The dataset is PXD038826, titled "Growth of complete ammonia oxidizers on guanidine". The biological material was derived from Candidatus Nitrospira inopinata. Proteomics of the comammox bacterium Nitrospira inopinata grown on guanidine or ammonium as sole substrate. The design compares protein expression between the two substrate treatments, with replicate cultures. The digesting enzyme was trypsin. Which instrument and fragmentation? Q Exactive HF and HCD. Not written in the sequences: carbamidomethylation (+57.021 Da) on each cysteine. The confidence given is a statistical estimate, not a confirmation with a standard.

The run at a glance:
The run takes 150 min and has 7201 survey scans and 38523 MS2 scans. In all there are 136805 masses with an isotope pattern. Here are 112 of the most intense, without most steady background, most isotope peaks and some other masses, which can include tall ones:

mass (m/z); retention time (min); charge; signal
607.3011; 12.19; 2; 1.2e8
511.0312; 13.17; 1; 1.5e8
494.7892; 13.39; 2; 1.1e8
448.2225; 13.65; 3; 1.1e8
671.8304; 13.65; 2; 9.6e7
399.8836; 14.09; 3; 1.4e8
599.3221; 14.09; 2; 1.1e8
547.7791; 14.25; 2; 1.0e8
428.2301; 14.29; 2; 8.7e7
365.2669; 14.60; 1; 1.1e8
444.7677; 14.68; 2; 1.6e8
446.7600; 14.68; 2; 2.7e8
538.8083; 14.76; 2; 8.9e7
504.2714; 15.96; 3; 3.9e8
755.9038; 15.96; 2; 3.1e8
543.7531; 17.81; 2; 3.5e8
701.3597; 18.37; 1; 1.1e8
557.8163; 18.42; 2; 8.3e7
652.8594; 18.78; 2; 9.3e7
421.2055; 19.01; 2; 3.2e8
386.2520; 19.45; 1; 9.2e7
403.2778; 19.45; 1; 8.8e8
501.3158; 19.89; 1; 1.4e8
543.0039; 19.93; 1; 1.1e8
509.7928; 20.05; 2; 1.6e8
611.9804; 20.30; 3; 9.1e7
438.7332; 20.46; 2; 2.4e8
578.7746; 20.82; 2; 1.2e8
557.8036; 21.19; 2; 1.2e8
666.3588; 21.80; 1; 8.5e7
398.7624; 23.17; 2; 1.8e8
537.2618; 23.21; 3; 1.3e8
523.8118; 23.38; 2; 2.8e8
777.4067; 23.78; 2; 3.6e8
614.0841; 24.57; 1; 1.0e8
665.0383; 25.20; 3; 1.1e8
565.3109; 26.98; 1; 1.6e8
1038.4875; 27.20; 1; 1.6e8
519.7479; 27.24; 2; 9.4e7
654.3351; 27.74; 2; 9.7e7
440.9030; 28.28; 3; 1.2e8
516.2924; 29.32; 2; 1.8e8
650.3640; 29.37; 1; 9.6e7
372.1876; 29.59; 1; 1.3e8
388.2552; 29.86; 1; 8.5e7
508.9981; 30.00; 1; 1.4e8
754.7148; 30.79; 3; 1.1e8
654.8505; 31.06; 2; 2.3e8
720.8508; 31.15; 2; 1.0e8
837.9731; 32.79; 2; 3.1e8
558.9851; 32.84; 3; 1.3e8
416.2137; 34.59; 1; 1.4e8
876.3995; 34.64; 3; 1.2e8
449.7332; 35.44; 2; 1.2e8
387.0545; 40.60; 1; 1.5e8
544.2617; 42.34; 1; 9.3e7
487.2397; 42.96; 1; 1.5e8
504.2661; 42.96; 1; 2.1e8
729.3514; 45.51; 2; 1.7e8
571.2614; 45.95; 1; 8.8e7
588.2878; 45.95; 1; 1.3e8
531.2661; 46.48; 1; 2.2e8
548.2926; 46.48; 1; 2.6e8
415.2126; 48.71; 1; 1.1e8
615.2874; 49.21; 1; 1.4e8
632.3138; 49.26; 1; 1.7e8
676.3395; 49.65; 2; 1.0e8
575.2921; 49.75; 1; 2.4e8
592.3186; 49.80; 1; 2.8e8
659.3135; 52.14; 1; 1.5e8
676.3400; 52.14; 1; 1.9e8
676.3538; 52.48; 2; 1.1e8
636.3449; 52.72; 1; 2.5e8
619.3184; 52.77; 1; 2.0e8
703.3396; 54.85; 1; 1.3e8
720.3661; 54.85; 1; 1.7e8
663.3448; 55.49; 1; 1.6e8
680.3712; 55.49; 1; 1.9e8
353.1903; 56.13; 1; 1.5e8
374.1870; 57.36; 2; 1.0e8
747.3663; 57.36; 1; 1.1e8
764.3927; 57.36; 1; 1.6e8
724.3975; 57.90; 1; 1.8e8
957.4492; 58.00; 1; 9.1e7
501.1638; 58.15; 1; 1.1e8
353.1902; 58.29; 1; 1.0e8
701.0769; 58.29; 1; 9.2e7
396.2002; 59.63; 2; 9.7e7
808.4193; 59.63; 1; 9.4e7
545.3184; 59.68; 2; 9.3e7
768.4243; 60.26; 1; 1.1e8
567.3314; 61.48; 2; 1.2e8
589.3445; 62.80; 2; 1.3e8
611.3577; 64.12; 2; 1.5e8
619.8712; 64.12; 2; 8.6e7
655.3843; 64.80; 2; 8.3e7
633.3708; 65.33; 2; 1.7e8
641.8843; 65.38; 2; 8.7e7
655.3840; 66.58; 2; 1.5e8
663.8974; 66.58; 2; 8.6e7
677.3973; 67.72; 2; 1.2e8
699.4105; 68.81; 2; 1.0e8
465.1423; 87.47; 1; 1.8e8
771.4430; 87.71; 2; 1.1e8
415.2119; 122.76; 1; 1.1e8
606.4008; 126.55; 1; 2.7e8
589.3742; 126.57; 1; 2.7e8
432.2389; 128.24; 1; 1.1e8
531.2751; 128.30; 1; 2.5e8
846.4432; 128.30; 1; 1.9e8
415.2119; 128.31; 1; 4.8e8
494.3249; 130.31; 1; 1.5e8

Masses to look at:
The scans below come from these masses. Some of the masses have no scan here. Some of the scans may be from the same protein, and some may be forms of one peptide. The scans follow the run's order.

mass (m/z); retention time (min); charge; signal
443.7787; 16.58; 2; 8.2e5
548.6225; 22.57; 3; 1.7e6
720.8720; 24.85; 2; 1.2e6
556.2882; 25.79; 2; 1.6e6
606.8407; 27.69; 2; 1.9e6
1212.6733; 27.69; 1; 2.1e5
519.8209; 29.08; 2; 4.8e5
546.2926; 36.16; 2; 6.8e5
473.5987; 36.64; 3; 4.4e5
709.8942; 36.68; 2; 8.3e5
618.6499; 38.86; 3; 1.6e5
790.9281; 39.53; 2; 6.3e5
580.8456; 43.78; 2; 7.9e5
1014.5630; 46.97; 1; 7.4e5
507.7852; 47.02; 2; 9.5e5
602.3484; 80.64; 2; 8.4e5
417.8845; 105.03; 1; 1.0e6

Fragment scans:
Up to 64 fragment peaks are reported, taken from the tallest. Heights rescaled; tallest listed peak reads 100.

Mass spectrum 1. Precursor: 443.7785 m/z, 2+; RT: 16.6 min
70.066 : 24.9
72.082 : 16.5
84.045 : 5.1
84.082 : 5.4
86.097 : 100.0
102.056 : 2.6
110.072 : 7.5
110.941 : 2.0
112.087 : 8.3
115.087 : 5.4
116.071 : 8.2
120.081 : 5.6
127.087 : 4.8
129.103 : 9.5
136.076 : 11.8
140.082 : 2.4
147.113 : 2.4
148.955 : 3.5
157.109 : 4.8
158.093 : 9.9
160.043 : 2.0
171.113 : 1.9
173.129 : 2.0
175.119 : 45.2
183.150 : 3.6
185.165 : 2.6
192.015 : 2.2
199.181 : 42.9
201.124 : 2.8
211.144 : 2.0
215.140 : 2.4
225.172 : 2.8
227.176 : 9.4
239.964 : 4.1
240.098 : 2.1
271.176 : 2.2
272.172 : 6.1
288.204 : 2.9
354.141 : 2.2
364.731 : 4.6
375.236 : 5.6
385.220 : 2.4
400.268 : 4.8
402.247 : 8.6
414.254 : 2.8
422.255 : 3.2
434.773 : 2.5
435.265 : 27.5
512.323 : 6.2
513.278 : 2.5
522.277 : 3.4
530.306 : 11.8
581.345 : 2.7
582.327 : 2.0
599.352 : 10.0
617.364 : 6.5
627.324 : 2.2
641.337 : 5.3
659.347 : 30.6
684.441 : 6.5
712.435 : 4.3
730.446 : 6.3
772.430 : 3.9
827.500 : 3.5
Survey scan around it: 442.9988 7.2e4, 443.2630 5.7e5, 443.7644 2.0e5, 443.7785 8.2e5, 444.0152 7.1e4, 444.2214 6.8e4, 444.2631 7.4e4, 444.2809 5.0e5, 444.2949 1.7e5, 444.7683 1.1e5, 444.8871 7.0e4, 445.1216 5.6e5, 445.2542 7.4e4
Annotated peaks: y1 +R 175.119, y2 +I 288.204, y3 +S 375.236, y5 +LE 617.364, y6 +L 730.446, b4 512.323, b5 +S 599.352, b6 +I 712.435, y1-18 157.109, y1-17 158.093, y2-17 271.176, b5-18 581.345, b5-17 582.327, a6 684.441, precursor-18^2 434.773, precursor-17^2 435.265, int SI-28 173.129, int LL-28 199.181, int SI 201.124, int LL 227.176, immonium E-18 84.045, immonium L/I 86.097, immonium E 102.056, immonium R-17 112.087
Rank 1: RLLESIR
Match confidence: almost certain, 99%

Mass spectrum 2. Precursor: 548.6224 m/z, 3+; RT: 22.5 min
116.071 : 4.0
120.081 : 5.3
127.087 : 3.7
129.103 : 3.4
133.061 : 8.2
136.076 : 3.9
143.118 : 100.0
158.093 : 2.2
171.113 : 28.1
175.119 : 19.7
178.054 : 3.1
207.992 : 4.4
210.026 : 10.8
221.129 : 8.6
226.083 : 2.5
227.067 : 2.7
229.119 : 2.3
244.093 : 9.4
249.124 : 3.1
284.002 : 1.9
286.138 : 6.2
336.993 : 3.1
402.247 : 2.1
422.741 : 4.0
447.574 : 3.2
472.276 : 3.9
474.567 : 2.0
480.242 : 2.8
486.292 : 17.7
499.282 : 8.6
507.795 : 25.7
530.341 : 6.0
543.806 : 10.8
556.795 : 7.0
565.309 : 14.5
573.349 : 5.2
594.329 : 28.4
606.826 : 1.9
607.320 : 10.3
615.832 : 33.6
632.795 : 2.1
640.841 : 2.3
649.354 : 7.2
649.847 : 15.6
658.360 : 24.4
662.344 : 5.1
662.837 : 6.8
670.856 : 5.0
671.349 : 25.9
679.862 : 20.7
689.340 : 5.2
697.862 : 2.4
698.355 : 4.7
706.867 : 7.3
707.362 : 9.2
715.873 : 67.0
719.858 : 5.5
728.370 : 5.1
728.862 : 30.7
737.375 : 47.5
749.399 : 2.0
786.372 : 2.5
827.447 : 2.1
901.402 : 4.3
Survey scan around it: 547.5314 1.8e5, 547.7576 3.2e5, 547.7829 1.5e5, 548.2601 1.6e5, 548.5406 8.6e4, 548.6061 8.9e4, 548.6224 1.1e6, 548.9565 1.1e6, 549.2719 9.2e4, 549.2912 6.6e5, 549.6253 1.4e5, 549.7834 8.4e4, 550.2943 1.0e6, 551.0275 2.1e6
Annotated peaks: y1 +R 175.119, y3 +VQ 402.247, y4 +K[Carbamyl] 573.349, y6^2 +RD 422.741, y7^2 +V 472.276, y8^2 +A 507.795, y9^2 +D 565.309, y10^2 +T 615.832, y11^2 +Q 679.862, y12^2 +D 737.375, b2 +GL 171.113, b3 +D 286.138, b12^2 671.349, y1-17 158.093, y6-17 827.447, y8-17^2 499.282, y9-17^2 556.795, y10-18^2 606.826, y10-17^2 607.320, y11-18^2 670.856, y12-18^2 728.370, y12-17^2 728.862, b12-18^2 662.344, a2 143.118, int LD 229.119, int DQ 244.093
Rank 1: GLDQTDAVRDK[Carbamyl]VQR
Match confidence: highly likely, 85%
Could also be: none of these (less likely, 15%)

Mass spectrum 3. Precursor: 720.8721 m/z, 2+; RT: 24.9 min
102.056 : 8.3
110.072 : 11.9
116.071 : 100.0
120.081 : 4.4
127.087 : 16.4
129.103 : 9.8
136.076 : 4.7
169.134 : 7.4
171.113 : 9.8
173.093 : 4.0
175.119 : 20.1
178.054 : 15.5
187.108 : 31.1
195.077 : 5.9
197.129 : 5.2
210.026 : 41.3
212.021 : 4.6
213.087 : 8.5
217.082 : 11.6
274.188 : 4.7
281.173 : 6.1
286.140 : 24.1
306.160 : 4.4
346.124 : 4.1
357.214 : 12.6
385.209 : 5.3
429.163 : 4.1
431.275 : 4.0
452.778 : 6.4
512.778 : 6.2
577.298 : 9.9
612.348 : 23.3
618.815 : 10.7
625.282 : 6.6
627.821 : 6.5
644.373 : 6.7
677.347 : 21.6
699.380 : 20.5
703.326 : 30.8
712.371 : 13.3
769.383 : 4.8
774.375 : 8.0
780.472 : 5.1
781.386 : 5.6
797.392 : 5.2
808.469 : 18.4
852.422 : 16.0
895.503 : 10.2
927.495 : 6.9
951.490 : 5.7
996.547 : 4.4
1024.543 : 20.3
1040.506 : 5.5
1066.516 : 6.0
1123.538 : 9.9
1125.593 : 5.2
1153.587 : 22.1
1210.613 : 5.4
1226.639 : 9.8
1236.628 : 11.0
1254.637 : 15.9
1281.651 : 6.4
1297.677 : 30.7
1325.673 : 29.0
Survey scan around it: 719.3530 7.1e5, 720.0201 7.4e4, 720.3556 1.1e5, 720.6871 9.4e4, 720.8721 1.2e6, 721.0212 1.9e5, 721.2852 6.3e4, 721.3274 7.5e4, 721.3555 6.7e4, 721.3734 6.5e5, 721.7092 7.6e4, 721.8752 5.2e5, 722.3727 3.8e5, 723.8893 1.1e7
Annotated peaks: y1 +P 116.071, y2 +A 187.108, b2 +LG 171.113, b3 +D 286.140, b4 +V 385.209, b6 +AR 612.348, b8 +PV 808.469, b9 +S 895.503, b10 +E 1024.543, b10^2 512.778, b11 +E 1153.587, b11^2 577.298, b12 +T 1254.637, b12^2 627.821, b13 +A 1325.673, b12-18 1236.628, b12-18^2 618.815, a4 357.214, a8 780.472, a10 996.547, a11 1125.593, a12 1226.639, a13 1297.677, int PV-28 169.134, int TA 173.093, int PV 197.129, int SE 217.082, int SEE 346.124, immonium E 102.056
Rank 1: LGDVARPVSEETAP
Match confidence: almost certain, 99%

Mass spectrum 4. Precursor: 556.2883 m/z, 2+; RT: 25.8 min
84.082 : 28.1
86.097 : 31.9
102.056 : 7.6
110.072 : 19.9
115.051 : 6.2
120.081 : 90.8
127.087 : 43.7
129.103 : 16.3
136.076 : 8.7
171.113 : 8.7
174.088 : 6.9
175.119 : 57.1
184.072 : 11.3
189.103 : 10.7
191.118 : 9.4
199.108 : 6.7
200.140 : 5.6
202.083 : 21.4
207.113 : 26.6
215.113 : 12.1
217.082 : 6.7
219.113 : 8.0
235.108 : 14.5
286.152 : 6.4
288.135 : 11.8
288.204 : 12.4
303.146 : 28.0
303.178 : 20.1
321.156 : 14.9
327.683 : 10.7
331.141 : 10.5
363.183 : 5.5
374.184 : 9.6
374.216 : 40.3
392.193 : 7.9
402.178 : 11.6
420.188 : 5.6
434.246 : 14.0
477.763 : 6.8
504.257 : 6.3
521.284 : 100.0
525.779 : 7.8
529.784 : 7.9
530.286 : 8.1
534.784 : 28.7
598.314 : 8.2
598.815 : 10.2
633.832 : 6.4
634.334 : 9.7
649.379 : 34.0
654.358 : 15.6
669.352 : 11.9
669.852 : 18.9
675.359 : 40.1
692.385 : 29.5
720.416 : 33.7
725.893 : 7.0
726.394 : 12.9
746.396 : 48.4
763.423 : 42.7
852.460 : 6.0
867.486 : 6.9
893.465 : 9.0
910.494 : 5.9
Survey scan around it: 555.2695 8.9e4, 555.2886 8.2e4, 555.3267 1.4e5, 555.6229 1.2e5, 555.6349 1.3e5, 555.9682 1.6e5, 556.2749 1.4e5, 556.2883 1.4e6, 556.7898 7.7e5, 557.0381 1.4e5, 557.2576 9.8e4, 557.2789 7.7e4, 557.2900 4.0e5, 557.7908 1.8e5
Annotated peaks: y1 +R 175.119, y2 +Q 303.178, y3 +A 374.216, y4 +F 521.284, y5 +K[Carbamyl] 692.385, y6 +A 763.423, y7 +F 910.494, b2 +GG 115.051, b3 +S 202.083, b5 +FA 420.188, y2-17 286.152, y4-17 504.257, y5-17 675.359, y6-17 746.396, y7-17 893.465, b3-18 184.072, b4-18 331.141, b5-18 402.178, a3 174.088, a5 392.193, int FA-28 191.118, int SF-28 207.113, int FA 219.113, int SF 235.108, immonium F 120.081
Rank 1: GGSFAK[Carbamyl]FAQR
Match confidence: highly likely, 90%

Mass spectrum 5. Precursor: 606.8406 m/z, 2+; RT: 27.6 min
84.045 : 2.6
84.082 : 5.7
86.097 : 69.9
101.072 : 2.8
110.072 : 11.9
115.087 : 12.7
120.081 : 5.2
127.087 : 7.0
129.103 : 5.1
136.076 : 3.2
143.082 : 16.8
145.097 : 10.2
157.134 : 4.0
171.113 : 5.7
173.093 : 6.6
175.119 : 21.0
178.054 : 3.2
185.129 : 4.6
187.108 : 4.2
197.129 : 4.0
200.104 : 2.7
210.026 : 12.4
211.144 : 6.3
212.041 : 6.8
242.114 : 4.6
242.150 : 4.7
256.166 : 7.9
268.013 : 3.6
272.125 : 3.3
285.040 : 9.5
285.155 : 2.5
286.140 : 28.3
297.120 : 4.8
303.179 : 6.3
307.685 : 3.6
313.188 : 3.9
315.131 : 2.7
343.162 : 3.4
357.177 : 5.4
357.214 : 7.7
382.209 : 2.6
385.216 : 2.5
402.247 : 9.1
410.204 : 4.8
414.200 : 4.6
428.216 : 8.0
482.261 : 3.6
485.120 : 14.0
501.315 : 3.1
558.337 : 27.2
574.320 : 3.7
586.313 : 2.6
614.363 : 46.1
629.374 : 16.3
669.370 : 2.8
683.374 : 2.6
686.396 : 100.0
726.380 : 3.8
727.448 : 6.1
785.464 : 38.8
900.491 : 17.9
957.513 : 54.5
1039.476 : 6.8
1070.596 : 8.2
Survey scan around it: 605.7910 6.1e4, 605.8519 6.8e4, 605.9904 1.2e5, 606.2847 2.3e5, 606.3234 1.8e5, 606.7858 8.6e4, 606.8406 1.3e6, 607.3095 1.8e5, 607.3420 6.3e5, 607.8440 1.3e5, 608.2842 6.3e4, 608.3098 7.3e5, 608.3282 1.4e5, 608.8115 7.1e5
Annotated peaks: y1 +R 175.119, y2 +Q 303.179, y3 +V 402.247, y4 +V 501.315, y5 +G 558.337, y6 +A 629.374, y7 +G 686.396, y8 +V 785.464, y9 +D 900.491, y10 +G 957.513, y11 +L 1070.596, b2 +AA 143.082, b3 +L 256.166, b4 +G 313.188, b5 +D 428.216, y3-17 385.216, y7-17 669.370, b5-18 410.204, a2 115.087, int AL-28 157.134, int LG 171.113, int AL 185.129, int ALG 242.150, int GDV 272.125, int VGAG 285.155, int LGD 286.140, int DVGA 343.162, int ALGD 357.177, immonium Q-17 84.045, immonium L/I 86.097, immonium Q 101.072
Rank 1: AALGDVGAGVVQR
Match confidence: almost certain, 99%

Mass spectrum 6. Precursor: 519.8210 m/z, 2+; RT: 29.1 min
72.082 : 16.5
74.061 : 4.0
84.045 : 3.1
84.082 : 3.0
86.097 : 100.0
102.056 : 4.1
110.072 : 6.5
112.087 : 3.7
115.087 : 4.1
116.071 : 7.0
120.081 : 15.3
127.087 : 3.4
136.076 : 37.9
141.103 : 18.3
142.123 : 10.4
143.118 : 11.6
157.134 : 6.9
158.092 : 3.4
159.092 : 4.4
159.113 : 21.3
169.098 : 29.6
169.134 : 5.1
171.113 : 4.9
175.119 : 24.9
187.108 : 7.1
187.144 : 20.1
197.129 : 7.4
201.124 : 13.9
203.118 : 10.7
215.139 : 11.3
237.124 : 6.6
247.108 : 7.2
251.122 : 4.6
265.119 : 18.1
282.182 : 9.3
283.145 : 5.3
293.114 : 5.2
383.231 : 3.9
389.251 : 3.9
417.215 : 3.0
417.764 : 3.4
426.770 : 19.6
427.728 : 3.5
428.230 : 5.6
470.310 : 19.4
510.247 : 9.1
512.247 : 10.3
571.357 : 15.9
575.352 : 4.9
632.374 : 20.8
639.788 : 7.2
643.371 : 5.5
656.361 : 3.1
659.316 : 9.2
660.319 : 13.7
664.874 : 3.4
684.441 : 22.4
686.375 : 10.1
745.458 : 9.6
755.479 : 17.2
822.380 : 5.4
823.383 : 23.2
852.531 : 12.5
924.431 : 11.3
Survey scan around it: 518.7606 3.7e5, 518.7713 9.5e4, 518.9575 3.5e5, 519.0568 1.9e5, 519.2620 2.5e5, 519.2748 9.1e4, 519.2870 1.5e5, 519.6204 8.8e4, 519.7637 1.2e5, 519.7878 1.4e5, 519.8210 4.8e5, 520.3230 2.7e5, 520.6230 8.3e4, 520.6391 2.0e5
Annotated peaks: y1 +R 175.119, y4 +PVV 470.310, y5 +T 571.357, y6 +L 684.441, y7 +A 755.479, y8 +P 852.531, y8^2 426.770, b2 +SV 187.108, y1-17 158.092, y8-18^2 417.764, b2-18 169.098, a2 159.113, int VP-28 169.134, int LT-28 187.144, int VP 197.129, int LT 215.139, int PAL 282.182, int PALT 383.231, immonium V 72.082, immonium T 74.061, immonium L/I 86.097, immonium R-17 112.087
Rank 1: SVPALTPVVR
Match confidence: highly likely, 95%

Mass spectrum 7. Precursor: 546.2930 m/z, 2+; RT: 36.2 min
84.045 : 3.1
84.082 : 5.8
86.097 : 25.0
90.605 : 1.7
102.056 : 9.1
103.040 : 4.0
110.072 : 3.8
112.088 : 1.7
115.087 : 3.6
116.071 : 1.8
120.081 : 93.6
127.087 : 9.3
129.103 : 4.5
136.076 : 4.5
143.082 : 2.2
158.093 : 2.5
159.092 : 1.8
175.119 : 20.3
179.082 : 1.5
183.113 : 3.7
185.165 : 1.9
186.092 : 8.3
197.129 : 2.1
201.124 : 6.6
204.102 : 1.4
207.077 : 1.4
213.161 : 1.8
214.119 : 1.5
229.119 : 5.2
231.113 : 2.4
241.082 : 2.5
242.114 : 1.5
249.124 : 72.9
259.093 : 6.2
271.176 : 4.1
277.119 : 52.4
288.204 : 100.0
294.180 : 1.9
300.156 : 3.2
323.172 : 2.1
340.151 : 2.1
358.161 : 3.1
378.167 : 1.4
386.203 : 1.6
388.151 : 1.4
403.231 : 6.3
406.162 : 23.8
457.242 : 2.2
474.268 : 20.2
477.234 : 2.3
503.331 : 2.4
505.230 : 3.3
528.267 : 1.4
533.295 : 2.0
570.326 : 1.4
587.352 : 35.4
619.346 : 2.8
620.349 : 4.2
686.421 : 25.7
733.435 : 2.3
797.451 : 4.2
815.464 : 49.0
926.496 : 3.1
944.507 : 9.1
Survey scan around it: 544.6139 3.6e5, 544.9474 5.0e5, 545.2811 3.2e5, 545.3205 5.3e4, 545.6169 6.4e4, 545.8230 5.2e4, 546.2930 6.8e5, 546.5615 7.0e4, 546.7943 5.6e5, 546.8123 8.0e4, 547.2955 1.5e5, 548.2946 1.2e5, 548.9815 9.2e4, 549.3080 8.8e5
Annotated peaks: y1 +R 175.119, y2 +I 288.204, y3 +D 403.231, y4 +A 474.268, y5 +I 587.352, y5^2 294.180, y6 +V 686.421, y7 +E 815.464, y8 +E 944.507, b2 +FE 277.119, b3 +E 406.162, b4 +V 505.230, y1-17 158.093, y2-17 271.176, y3-17 386.203, y4-17 457.242, y5-17 570.326, y7-18 797.451, y8-18 926.496, b3-18 388.151, a2 249.124, a3 378.167, a4 477.234, int VI-28 185.165, int EV-28 201.124, int VI 213.161, int EV 229.119, int EE-18 241.082, int EE 259.093, int IAD 300.156, int EEV-18 340.151, int EEV 358.161, immonium E-18 84.045, immonium L/I 86.097, immonium E 102.056, immonium R-17 112.088, immonium F 120.081
Rank 1: FEEVIADIR
Match confidence: almost certain, 99%

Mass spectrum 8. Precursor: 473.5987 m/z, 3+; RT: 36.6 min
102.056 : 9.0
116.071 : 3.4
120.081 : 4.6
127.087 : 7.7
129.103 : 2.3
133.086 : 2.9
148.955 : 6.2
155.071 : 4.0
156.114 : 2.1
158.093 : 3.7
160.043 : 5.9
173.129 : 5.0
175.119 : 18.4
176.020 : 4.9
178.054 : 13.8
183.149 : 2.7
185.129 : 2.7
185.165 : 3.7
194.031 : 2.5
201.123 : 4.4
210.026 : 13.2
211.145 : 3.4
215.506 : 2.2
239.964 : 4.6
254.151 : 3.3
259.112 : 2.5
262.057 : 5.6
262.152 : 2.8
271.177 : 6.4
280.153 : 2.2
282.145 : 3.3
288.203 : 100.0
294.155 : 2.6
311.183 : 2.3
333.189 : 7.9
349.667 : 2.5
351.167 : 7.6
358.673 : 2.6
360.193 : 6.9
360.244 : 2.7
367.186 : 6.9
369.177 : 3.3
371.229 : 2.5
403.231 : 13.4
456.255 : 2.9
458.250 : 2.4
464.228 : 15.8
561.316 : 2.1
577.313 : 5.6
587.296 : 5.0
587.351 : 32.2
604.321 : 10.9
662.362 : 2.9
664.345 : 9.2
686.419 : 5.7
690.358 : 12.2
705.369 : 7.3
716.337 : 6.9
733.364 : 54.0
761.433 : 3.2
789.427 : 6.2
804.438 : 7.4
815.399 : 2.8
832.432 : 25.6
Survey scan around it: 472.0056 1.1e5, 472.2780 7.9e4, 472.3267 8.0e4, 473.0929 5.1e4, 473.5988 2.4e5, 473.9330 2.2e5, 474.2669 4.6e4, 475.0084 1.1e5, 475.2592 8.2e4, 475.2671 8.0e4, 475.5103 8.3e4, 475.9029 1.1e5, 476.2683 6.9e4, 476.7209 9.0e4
Compared with scan 7, this peptide measures about 327.20 Da heavier. Recurring here: that scan's y1, y2, y3, y5 and y6. Moved by the same mass: that scan's b2 to 604.321 (b4 here), b3 to 733.364 (b5 here), b4 to 832.432 (b6 here).
Annotated peaks: y1 +R 175.119, y2 +I 288.203, y3 +D 403.231, y5 +IA 587.351, y6 +V 686.419, b4 604.321, b5 +E 733.364, b5^2 367.186, b6 +V 832.432, y1-17 158.093, y2-17 271.177, y4-18 456.255, b2-17 311.183, b3-17 458.250, b4-17 587.296, b5-17 716.337, b5-17^2 358.673, b6-17 815.399, a5 705.369, a6 804.438, int IA 185.129, immonium E 102.056, immonium F 120.081
Rank 1: K[Carbamyl]RFEEVIADIR
Match confidence: about even, 55%
Could also be: [Carbamyl]-KRFEEVIADIR (less likely, 35%)
Localization is not certain.

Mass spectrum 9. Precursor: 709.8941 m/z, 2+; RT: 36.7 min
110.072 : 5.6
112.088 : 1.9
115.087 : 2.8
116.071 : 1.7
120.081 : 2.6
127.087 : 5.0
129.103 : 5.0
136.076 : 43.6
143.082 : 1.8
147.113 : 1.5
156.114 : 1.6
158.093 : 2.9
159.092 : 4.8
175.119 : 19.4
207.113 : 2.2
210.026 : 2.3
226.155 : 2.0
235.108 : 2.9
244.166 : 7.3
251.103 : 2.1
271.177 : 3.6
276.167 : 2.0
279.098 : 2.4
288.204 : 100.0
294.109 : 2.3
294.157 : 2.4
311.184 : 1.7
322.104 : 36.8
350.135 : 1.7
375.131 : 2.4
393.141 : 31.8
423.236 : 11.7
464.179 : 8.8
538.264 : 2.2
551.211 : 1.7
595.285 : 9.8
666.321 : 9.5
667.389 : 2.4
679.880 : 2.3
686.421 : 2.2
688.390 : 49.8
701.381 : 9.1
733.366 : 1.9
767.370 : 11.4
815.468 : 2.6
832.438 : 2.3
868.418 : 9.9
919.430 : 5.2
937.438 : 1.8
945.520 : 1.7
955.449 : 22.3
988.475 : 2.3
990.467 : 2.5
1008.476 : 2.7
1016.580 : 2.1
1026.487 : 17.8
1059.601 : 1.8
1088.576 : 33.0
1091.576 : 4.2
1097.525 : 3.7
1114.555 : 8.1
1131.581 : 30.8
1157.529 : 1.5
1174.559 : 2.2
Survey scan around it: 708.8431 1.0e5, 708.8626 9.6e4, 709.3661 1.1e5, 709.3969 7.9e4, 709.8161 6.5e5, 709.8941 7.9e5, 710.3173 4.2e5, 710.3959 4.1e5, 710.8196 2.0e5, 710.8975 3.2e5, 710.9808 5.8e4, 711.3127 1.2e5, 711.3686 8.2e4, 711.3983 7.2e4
Against scan 7, the neutral mass is about 327.20 Da heavier. The peaks in common include that scan's y1, y2, y6 and y7. Shifted by that mass: that scan's b3 to 733.366 (b5 here), b4 to 832.438 (b6 here).
Annotated peaks: y1 +R 175.119, y2 +I 288.204, y6 686.421, y7 +E 815.468, y9 +FE 1091.576, b5 733.366, b6 +V 832.438, b7 +I 945.520, b9 +AD 1131.581, y1-17 158.093, y2-17 271.177, b2-17 311.184, b9-17 1114.555, precursor-17^2 701.381, immonium R-17 112.088, immonium F 120.081
Rank 1: K[Carbamyl]RFEEVIADIR
Match confidence: more likely than not, 80%
Could also be: none of these (less likely, 20%)

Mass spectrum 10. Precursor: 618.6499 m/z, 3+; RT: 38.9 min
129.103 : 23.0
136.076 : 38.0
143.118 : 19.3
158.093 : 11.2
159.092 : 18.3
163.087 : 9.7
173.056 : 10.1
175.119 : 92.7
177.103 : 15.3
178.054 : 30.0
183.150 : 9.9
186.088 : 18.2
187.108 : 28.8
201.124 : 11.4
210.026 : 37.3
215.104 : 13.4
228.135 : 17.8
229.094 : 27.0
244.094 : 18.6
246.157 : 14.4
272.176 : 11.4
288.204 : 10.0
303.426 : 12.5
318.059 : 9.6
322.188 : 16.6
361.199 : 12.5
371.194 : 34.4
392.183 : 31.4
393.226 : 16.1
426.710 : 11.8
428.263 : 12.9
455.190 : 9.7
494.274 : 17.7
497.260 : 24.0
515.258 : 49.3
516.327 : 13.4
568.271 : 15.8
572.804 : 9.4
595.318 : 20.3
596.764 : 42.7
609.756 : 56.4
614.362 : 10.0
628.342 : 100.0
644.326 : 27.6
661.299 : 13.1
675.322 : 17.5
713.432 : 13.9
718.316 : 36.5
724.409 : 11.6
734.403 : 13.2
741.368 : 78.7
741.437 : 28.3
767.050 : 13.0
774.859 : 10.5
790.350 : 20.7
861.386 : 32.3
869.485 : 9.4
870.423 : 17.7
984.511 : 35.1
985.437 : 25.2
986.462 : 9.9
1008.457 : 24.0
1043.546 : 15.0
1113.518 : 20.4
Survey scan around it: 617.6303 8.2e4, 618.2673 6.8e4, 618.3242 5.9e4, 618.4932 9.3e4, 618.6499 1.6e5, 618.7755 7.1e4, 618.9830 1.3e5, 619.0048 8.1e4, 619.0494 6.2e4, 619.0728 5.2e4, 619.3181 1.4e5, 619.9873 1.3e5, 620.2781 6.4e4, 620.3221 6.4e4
Annotated peaks: y1 +R 175.119, y2 +A 246.157, y4 +NH 497.260, y5 +F 644.326, y6^2 +P 371.194, y7 +E 870.423, y9 +QD 1113.518, b4 515.258, b5 +L 628.342, b7 +IQ 869.485, b8 +D 984.511, y1-17 158.093, y7-18^2 426.710, a1 129.103, int QD 244.094
Rank 1: [Carbamyl]-LRSDLIQDEPFNHAR
Match confidence: more likely than not, 80%
Could also be: none of these (less likely, 20%)

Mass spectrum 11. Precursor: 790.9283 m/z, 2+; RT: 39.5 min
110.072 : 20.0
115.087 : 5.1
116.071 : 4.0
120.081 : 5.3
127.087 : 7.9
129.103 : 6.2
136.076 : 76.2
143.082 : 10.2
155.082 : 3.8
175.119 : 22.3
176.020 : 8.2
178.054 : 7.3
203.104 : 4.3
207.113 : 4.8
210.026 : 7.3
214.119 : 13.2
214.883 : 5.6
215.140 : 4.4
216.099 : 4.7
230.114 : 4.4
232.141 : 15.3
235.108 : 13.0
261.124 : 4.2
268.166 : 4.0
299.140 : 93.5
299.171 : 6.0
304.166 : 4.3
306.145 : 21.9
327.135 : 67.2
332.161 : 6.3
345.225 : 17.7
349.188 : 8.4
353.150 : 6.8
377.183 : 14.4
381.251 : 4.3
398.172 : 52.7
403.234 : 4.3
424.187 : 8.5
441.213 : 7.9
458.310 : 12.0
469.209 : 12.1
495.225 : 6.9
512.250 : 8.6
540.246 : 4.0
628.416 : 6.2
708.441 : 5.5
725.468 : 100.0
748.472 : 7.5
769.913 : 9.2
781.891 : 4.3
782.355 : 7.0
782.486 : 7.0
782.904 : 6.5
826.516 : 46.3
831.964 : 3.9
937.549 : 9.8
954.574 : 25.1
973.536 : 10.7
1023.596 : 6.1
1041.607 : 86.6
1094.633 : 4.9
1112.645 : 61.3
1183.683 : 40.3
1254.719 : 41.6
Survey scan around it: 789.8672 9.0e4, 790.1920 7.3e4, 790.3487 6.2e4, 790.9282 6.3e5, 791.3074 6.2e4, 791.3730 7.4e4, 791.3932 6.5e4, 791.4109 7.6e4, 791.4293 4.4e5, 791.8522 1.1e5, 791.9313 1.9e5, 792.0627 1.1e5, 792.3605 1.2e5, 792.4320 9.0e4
Annotated peaks: y1 +R 175.119, y2 +G 232.141, y3 +L 345.225, y4 +I 458.310, y6 +GL 628.416, y7 +P 725.468, y8 +T 826.516, y9 +Q 954.574, y10 +S 1041.607, y11 +A 1112.645, y12 +A 1183.683, y13 +A 1254.719, b2 +YY 327.135, b3 +A 398.172, b4 +A 469.209, b5 +A 540.246, y7-17 708.441, y9-17 937.549, y10-18 1023.596, y11-18 1094.633, a2 299.140, a4 441.213, a5 512.250, int AA-28 115.087, int PG-28 127.087, int AA 143.082, int PG 155.082, int YA-28 207.113, int AAA 214.119, int SQ 216.099, int QT 230.114, int YA 235.108, int PGL 268.166, int YAA 306.145, int YAAA 377.183, int PGLI 381.251, immonium Y 136.076
Rank 1: YYAAASQTPGLILGR
Match confidence: almost certain, 99%

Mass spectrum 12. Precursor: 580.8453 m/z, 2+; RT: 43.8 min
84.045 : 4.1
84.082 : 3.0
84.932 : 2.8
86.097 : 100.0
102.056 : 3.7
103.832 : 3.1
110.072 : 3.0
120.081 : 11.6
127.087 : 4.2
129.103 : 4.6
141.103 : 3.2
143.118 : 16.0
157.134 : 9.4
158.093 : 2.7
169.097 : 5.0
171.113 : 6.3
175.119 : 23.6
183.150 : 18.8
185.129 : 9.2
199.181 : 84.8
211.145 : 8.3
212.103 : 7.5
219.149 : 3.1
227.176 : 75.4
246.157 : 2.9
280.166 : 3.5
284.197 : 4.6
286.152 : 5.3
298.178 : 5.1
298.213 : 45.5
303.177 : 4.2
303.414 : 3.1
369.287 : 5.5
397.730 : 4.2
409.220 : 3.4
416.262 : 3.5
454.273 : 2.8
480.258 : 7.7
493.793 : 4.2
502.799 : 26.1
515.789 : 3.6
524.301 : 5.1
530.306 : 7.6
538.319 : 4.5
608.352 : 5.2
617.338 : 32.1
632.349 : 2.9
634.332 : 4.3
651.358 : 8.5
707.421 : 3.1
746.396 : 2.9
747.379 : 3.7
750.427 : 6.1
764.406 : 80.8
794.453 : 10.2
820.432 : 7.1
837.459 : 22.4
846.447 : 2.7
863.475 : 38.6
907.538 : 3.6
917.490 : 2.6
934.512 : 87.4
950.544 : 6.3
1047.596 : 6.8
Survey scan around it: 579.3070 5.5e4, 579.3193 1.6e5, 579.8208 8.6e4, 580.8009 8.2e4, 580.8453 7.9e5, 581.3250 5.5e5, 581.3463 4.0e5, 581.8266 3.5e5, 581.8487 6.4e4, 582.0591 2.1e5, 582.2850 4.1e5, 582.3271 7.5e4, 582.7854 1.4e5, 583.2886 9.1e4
Annotated peaks: y1 +R 175.119, y2 +Q 303.177, y3 +L 416.262, y4 +N 530.306, y5 +S 617.338, y6 +F 764.406, y7 +V 863.475, y8 +A 934.512, y9 +L 1047.596, y9^2 524.301, b2 +LL 227.176, b3 +A 298.213, y1-17 158.093, y2-17 286.152, y6-18 746.396, y6-17 747.379, y7-17 846.447, y8-17 917.490, y9-17^2 515.789, a2 199.181, int AV-28 143.118, int LA-28 157.134, int AV 171.113, int LA 185.129, int LAV 284.197, immonium Q-17 84.045, immonium L/I 86.097, immonium F 120.081
Rank 1: LLAVFSNLQR
Match confidence: almost certain, 99%

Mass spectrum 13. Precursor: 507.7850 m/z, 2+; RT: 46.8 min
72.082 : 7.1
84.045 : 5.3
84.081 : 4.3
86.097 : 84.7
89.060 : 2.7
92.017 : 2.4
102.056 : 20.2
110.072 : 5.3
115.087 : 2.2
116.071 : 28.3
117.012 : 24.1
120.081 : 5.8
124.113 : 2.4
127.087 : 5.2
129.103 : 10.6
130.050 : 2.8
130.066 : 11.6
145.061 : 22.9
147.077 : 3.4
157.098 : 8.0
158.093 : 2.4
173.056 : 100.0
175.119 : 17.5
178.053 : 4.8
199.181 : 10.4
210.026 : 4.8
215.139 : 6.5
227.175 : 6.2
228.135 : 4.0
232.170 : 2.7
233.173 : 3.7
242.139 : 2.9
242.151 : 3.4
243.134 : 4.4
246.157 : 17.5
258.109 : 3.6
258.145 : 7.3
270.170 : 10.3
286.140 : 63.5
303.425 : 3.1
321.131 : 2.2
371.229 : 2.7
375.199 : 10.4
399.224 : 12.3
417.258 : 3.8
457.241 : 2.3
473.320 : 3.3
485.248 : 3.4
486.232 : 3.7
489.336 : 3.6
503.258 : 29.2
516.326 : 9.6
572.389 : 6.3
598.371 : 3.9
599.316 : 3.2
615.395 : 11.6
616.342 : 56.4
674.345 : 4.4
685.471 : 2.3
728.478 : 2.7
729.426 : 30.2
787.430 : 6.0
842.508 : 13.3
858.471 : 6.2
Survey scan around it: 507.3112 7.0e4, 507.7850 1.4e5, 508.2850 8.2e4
Annotated peaks: y1 +R 175.119, y2 +A 246.157, y3 +E 375.199, y4 +Q 503.258, y5 +L 616.342, y6 +L 729.426, y7 +L 842.508, b1 +[Carbamyl]-E 173.056, b2 +L 286.140, b3 +L 399.224, y1-17 158.093, y4-18 485.248, y4-17 486.232, y5-17 599.316, a1 145.061, a2 258.145, a3 371.229, int LL-28 199.181, int LL 227.175, int LQ 242.151, int QE 258.109, immonium E-18 84.045, immonium L/I 86.097, immonium E 102.056
Rank 1: [Carbamyl]-ELLLQEAR
Match confidence: highly likely, 90%

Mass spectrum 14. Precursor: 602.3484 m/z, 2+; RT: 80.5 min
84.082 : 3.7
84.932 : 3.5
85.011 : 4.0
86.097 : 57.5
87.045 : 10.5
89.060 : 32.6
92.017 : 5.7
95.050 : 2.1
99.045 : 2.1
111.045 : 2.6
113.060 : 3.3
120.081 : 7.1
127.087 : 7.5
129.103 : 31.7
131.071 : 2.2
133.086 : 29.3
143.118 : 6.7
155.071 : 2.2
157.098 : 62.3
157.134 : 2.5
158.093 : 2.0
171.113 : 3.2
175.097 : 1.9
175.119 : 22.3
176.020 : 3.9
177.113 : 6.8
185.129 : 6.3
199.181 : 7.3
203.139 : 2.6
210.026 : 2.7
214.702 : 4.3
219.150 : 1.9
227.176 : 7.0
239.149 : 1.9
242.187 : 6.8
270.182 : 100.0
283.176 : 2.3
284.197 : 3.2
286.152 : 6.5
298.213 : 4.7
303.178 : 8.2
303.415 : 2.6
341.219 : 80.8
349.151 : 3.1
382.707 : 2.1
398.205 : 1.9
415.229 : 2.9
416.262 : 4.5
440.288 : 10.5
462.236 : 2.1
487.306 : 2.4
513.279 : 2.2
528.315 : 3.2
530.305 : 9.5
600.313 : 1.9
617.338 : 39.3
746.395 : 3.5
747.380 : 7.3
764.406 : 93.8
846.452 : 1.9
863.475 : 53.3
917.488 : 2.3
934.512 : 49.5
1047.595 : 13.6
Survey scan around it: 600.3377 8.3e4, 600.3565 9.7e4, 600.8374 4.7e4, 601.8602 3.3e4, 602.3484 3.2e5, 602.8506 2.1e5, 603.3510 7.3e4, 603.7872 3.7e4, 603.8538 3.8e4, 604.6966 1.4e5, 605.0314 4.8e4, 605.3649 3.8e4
Against scan 12, the neutral mass is about 43.01 Da heavier. The peaks in common include that scan's y2, y3, y4, y5, y6, y7, y8 and y9. Shifted by that mass: scan 12's b2 to 270.182, b3 to 341.219.
Annotated peaks: y1 +R 175.119, y2 +Q 303.178, y3 +L 416.262, y4 +N 530.305, y5 +S 617.338, y6 +F 764.406, y6^2 382.707, y7 +V 863.475, y8 +A 934.512, y9 +L 1047.595, b1 +[Carbamyl]-L 157.098, b2 +L 270.182, b3 +A 341.219, b4 +V 440.288, y1-17 158.093, y2-17 286.152, y4-17 513.279, y5-17 600.313, y6-18 746.395, y6-17 747.380, y7-17 846.452, y8-17 917.488, a1 129.103, a2 242.187, int AV-28 143.118, int LA-28 157.134, int AV 171.113, int LA 185.129, int LAV 284.197, int FSN 349.151, int FSNL 462.236, immonium L/I 86.097, immonium F 120.081
Rank 1: [Carbamyl]-LLAVFSNLQR
Match confidence: highly likely, 90%

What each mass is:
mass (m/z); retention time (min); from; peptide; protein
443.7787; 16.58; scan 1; RLLESIR; CRISPR-associated protein, Csd1 family (A0A0S4KVZ8)
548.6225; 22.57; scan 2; GLDQTDAVRDK[Carbamyl]VQR; peptidylprolyl isomerase (A0A0S4KVQ5)
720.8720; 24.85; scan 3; LGDVARPVSEETAP; peptidylprolyl isomerase (A0A0S4KVQ5)
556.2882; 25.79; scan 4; GGSFAK[Carbamyl]FAQR; peptidylprolyl isomerase (A0A0S4KVQ5)
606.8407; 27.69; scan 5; AALGDVGAGVVQR; CRISPR-associated protein, Csd1 family (A0A0S4KVZ8)
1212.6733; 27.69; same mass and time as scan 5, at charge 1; AALGDVGAGVVQR; CRISPR-associated protein, Csd1 family (A0A0S4KVZ8)
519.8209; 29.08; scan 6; SVPALTPVVR; CRISPR-associated protein, Csd1 family (A0A0S4KVZ8)
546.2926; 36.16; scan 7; FEEVIADIR; peptidylprolyl isomerase (A0A0S4KVQ5)
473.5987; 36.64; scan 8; K[Carbamyl]RFEEVIADIR (site uncertain); peptidylprolyl isomerase (A0A0S4KVQ5)
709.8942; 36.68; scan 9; K[Carbamyl]RFEEVIADIR (uncertain); peptidylprolyl isomerase (A0A0S4KVQ5), if the peptide is right
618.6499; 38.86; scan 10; [Carbamyl]-LRSDLIQDEPFNHAR (uncertain); CRISPR-associated protein, Csd1 family (A0A0S4KVZ8), if the peptide is right
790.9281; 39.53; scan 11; YYAAASQTPGLILGR; CRISPR-associated protein, Csd1 family (A0A0S4KVZ8)
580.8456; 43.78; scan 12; LLAVFSNLQR; CRISPR-associated protein, Csd1 family (A0A0S4KVZ8)
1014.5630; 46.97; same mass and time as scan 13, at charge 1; [Carbamyl]-ELLLQEAR; peptidylprolyl isomerase (A0A0S4KVQ5)
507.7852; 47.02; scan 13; [Carbamyl]-ELLLQEAR; peptidylprolyl isomerase (A0A0S4KVQ5)
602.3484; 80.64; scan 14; [Carbamyl]-LLAVFSNLQR; CRISPR-associated protein, Csd1 family (A0A0S4KVZ8)
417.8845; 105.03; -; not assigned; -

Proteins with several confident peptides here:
- Scans 1, 5, 6, 11, 12 and 14: 5 peptides of CRISPR-associated protein, Csd1 family (NITINOP_2580, A0A0S4KVZ8, Candidatus Nitrospira). These scans cover residues 108-117, 307-313 and 472-509 of its 582 residues. Scan 10 may belong here too.
- Scans 2, 3, 4, 7, 8 and 13: 6 peptides of peptidylprolyl isomerase (NITINOP_1468, A0A0S4KVQ5, Candidatus Nitrospira). These scans cover residues 99-106, 109-122, 188-197, 279-289 and 296-309 of its 311 residues. Scan 9 may belong here too.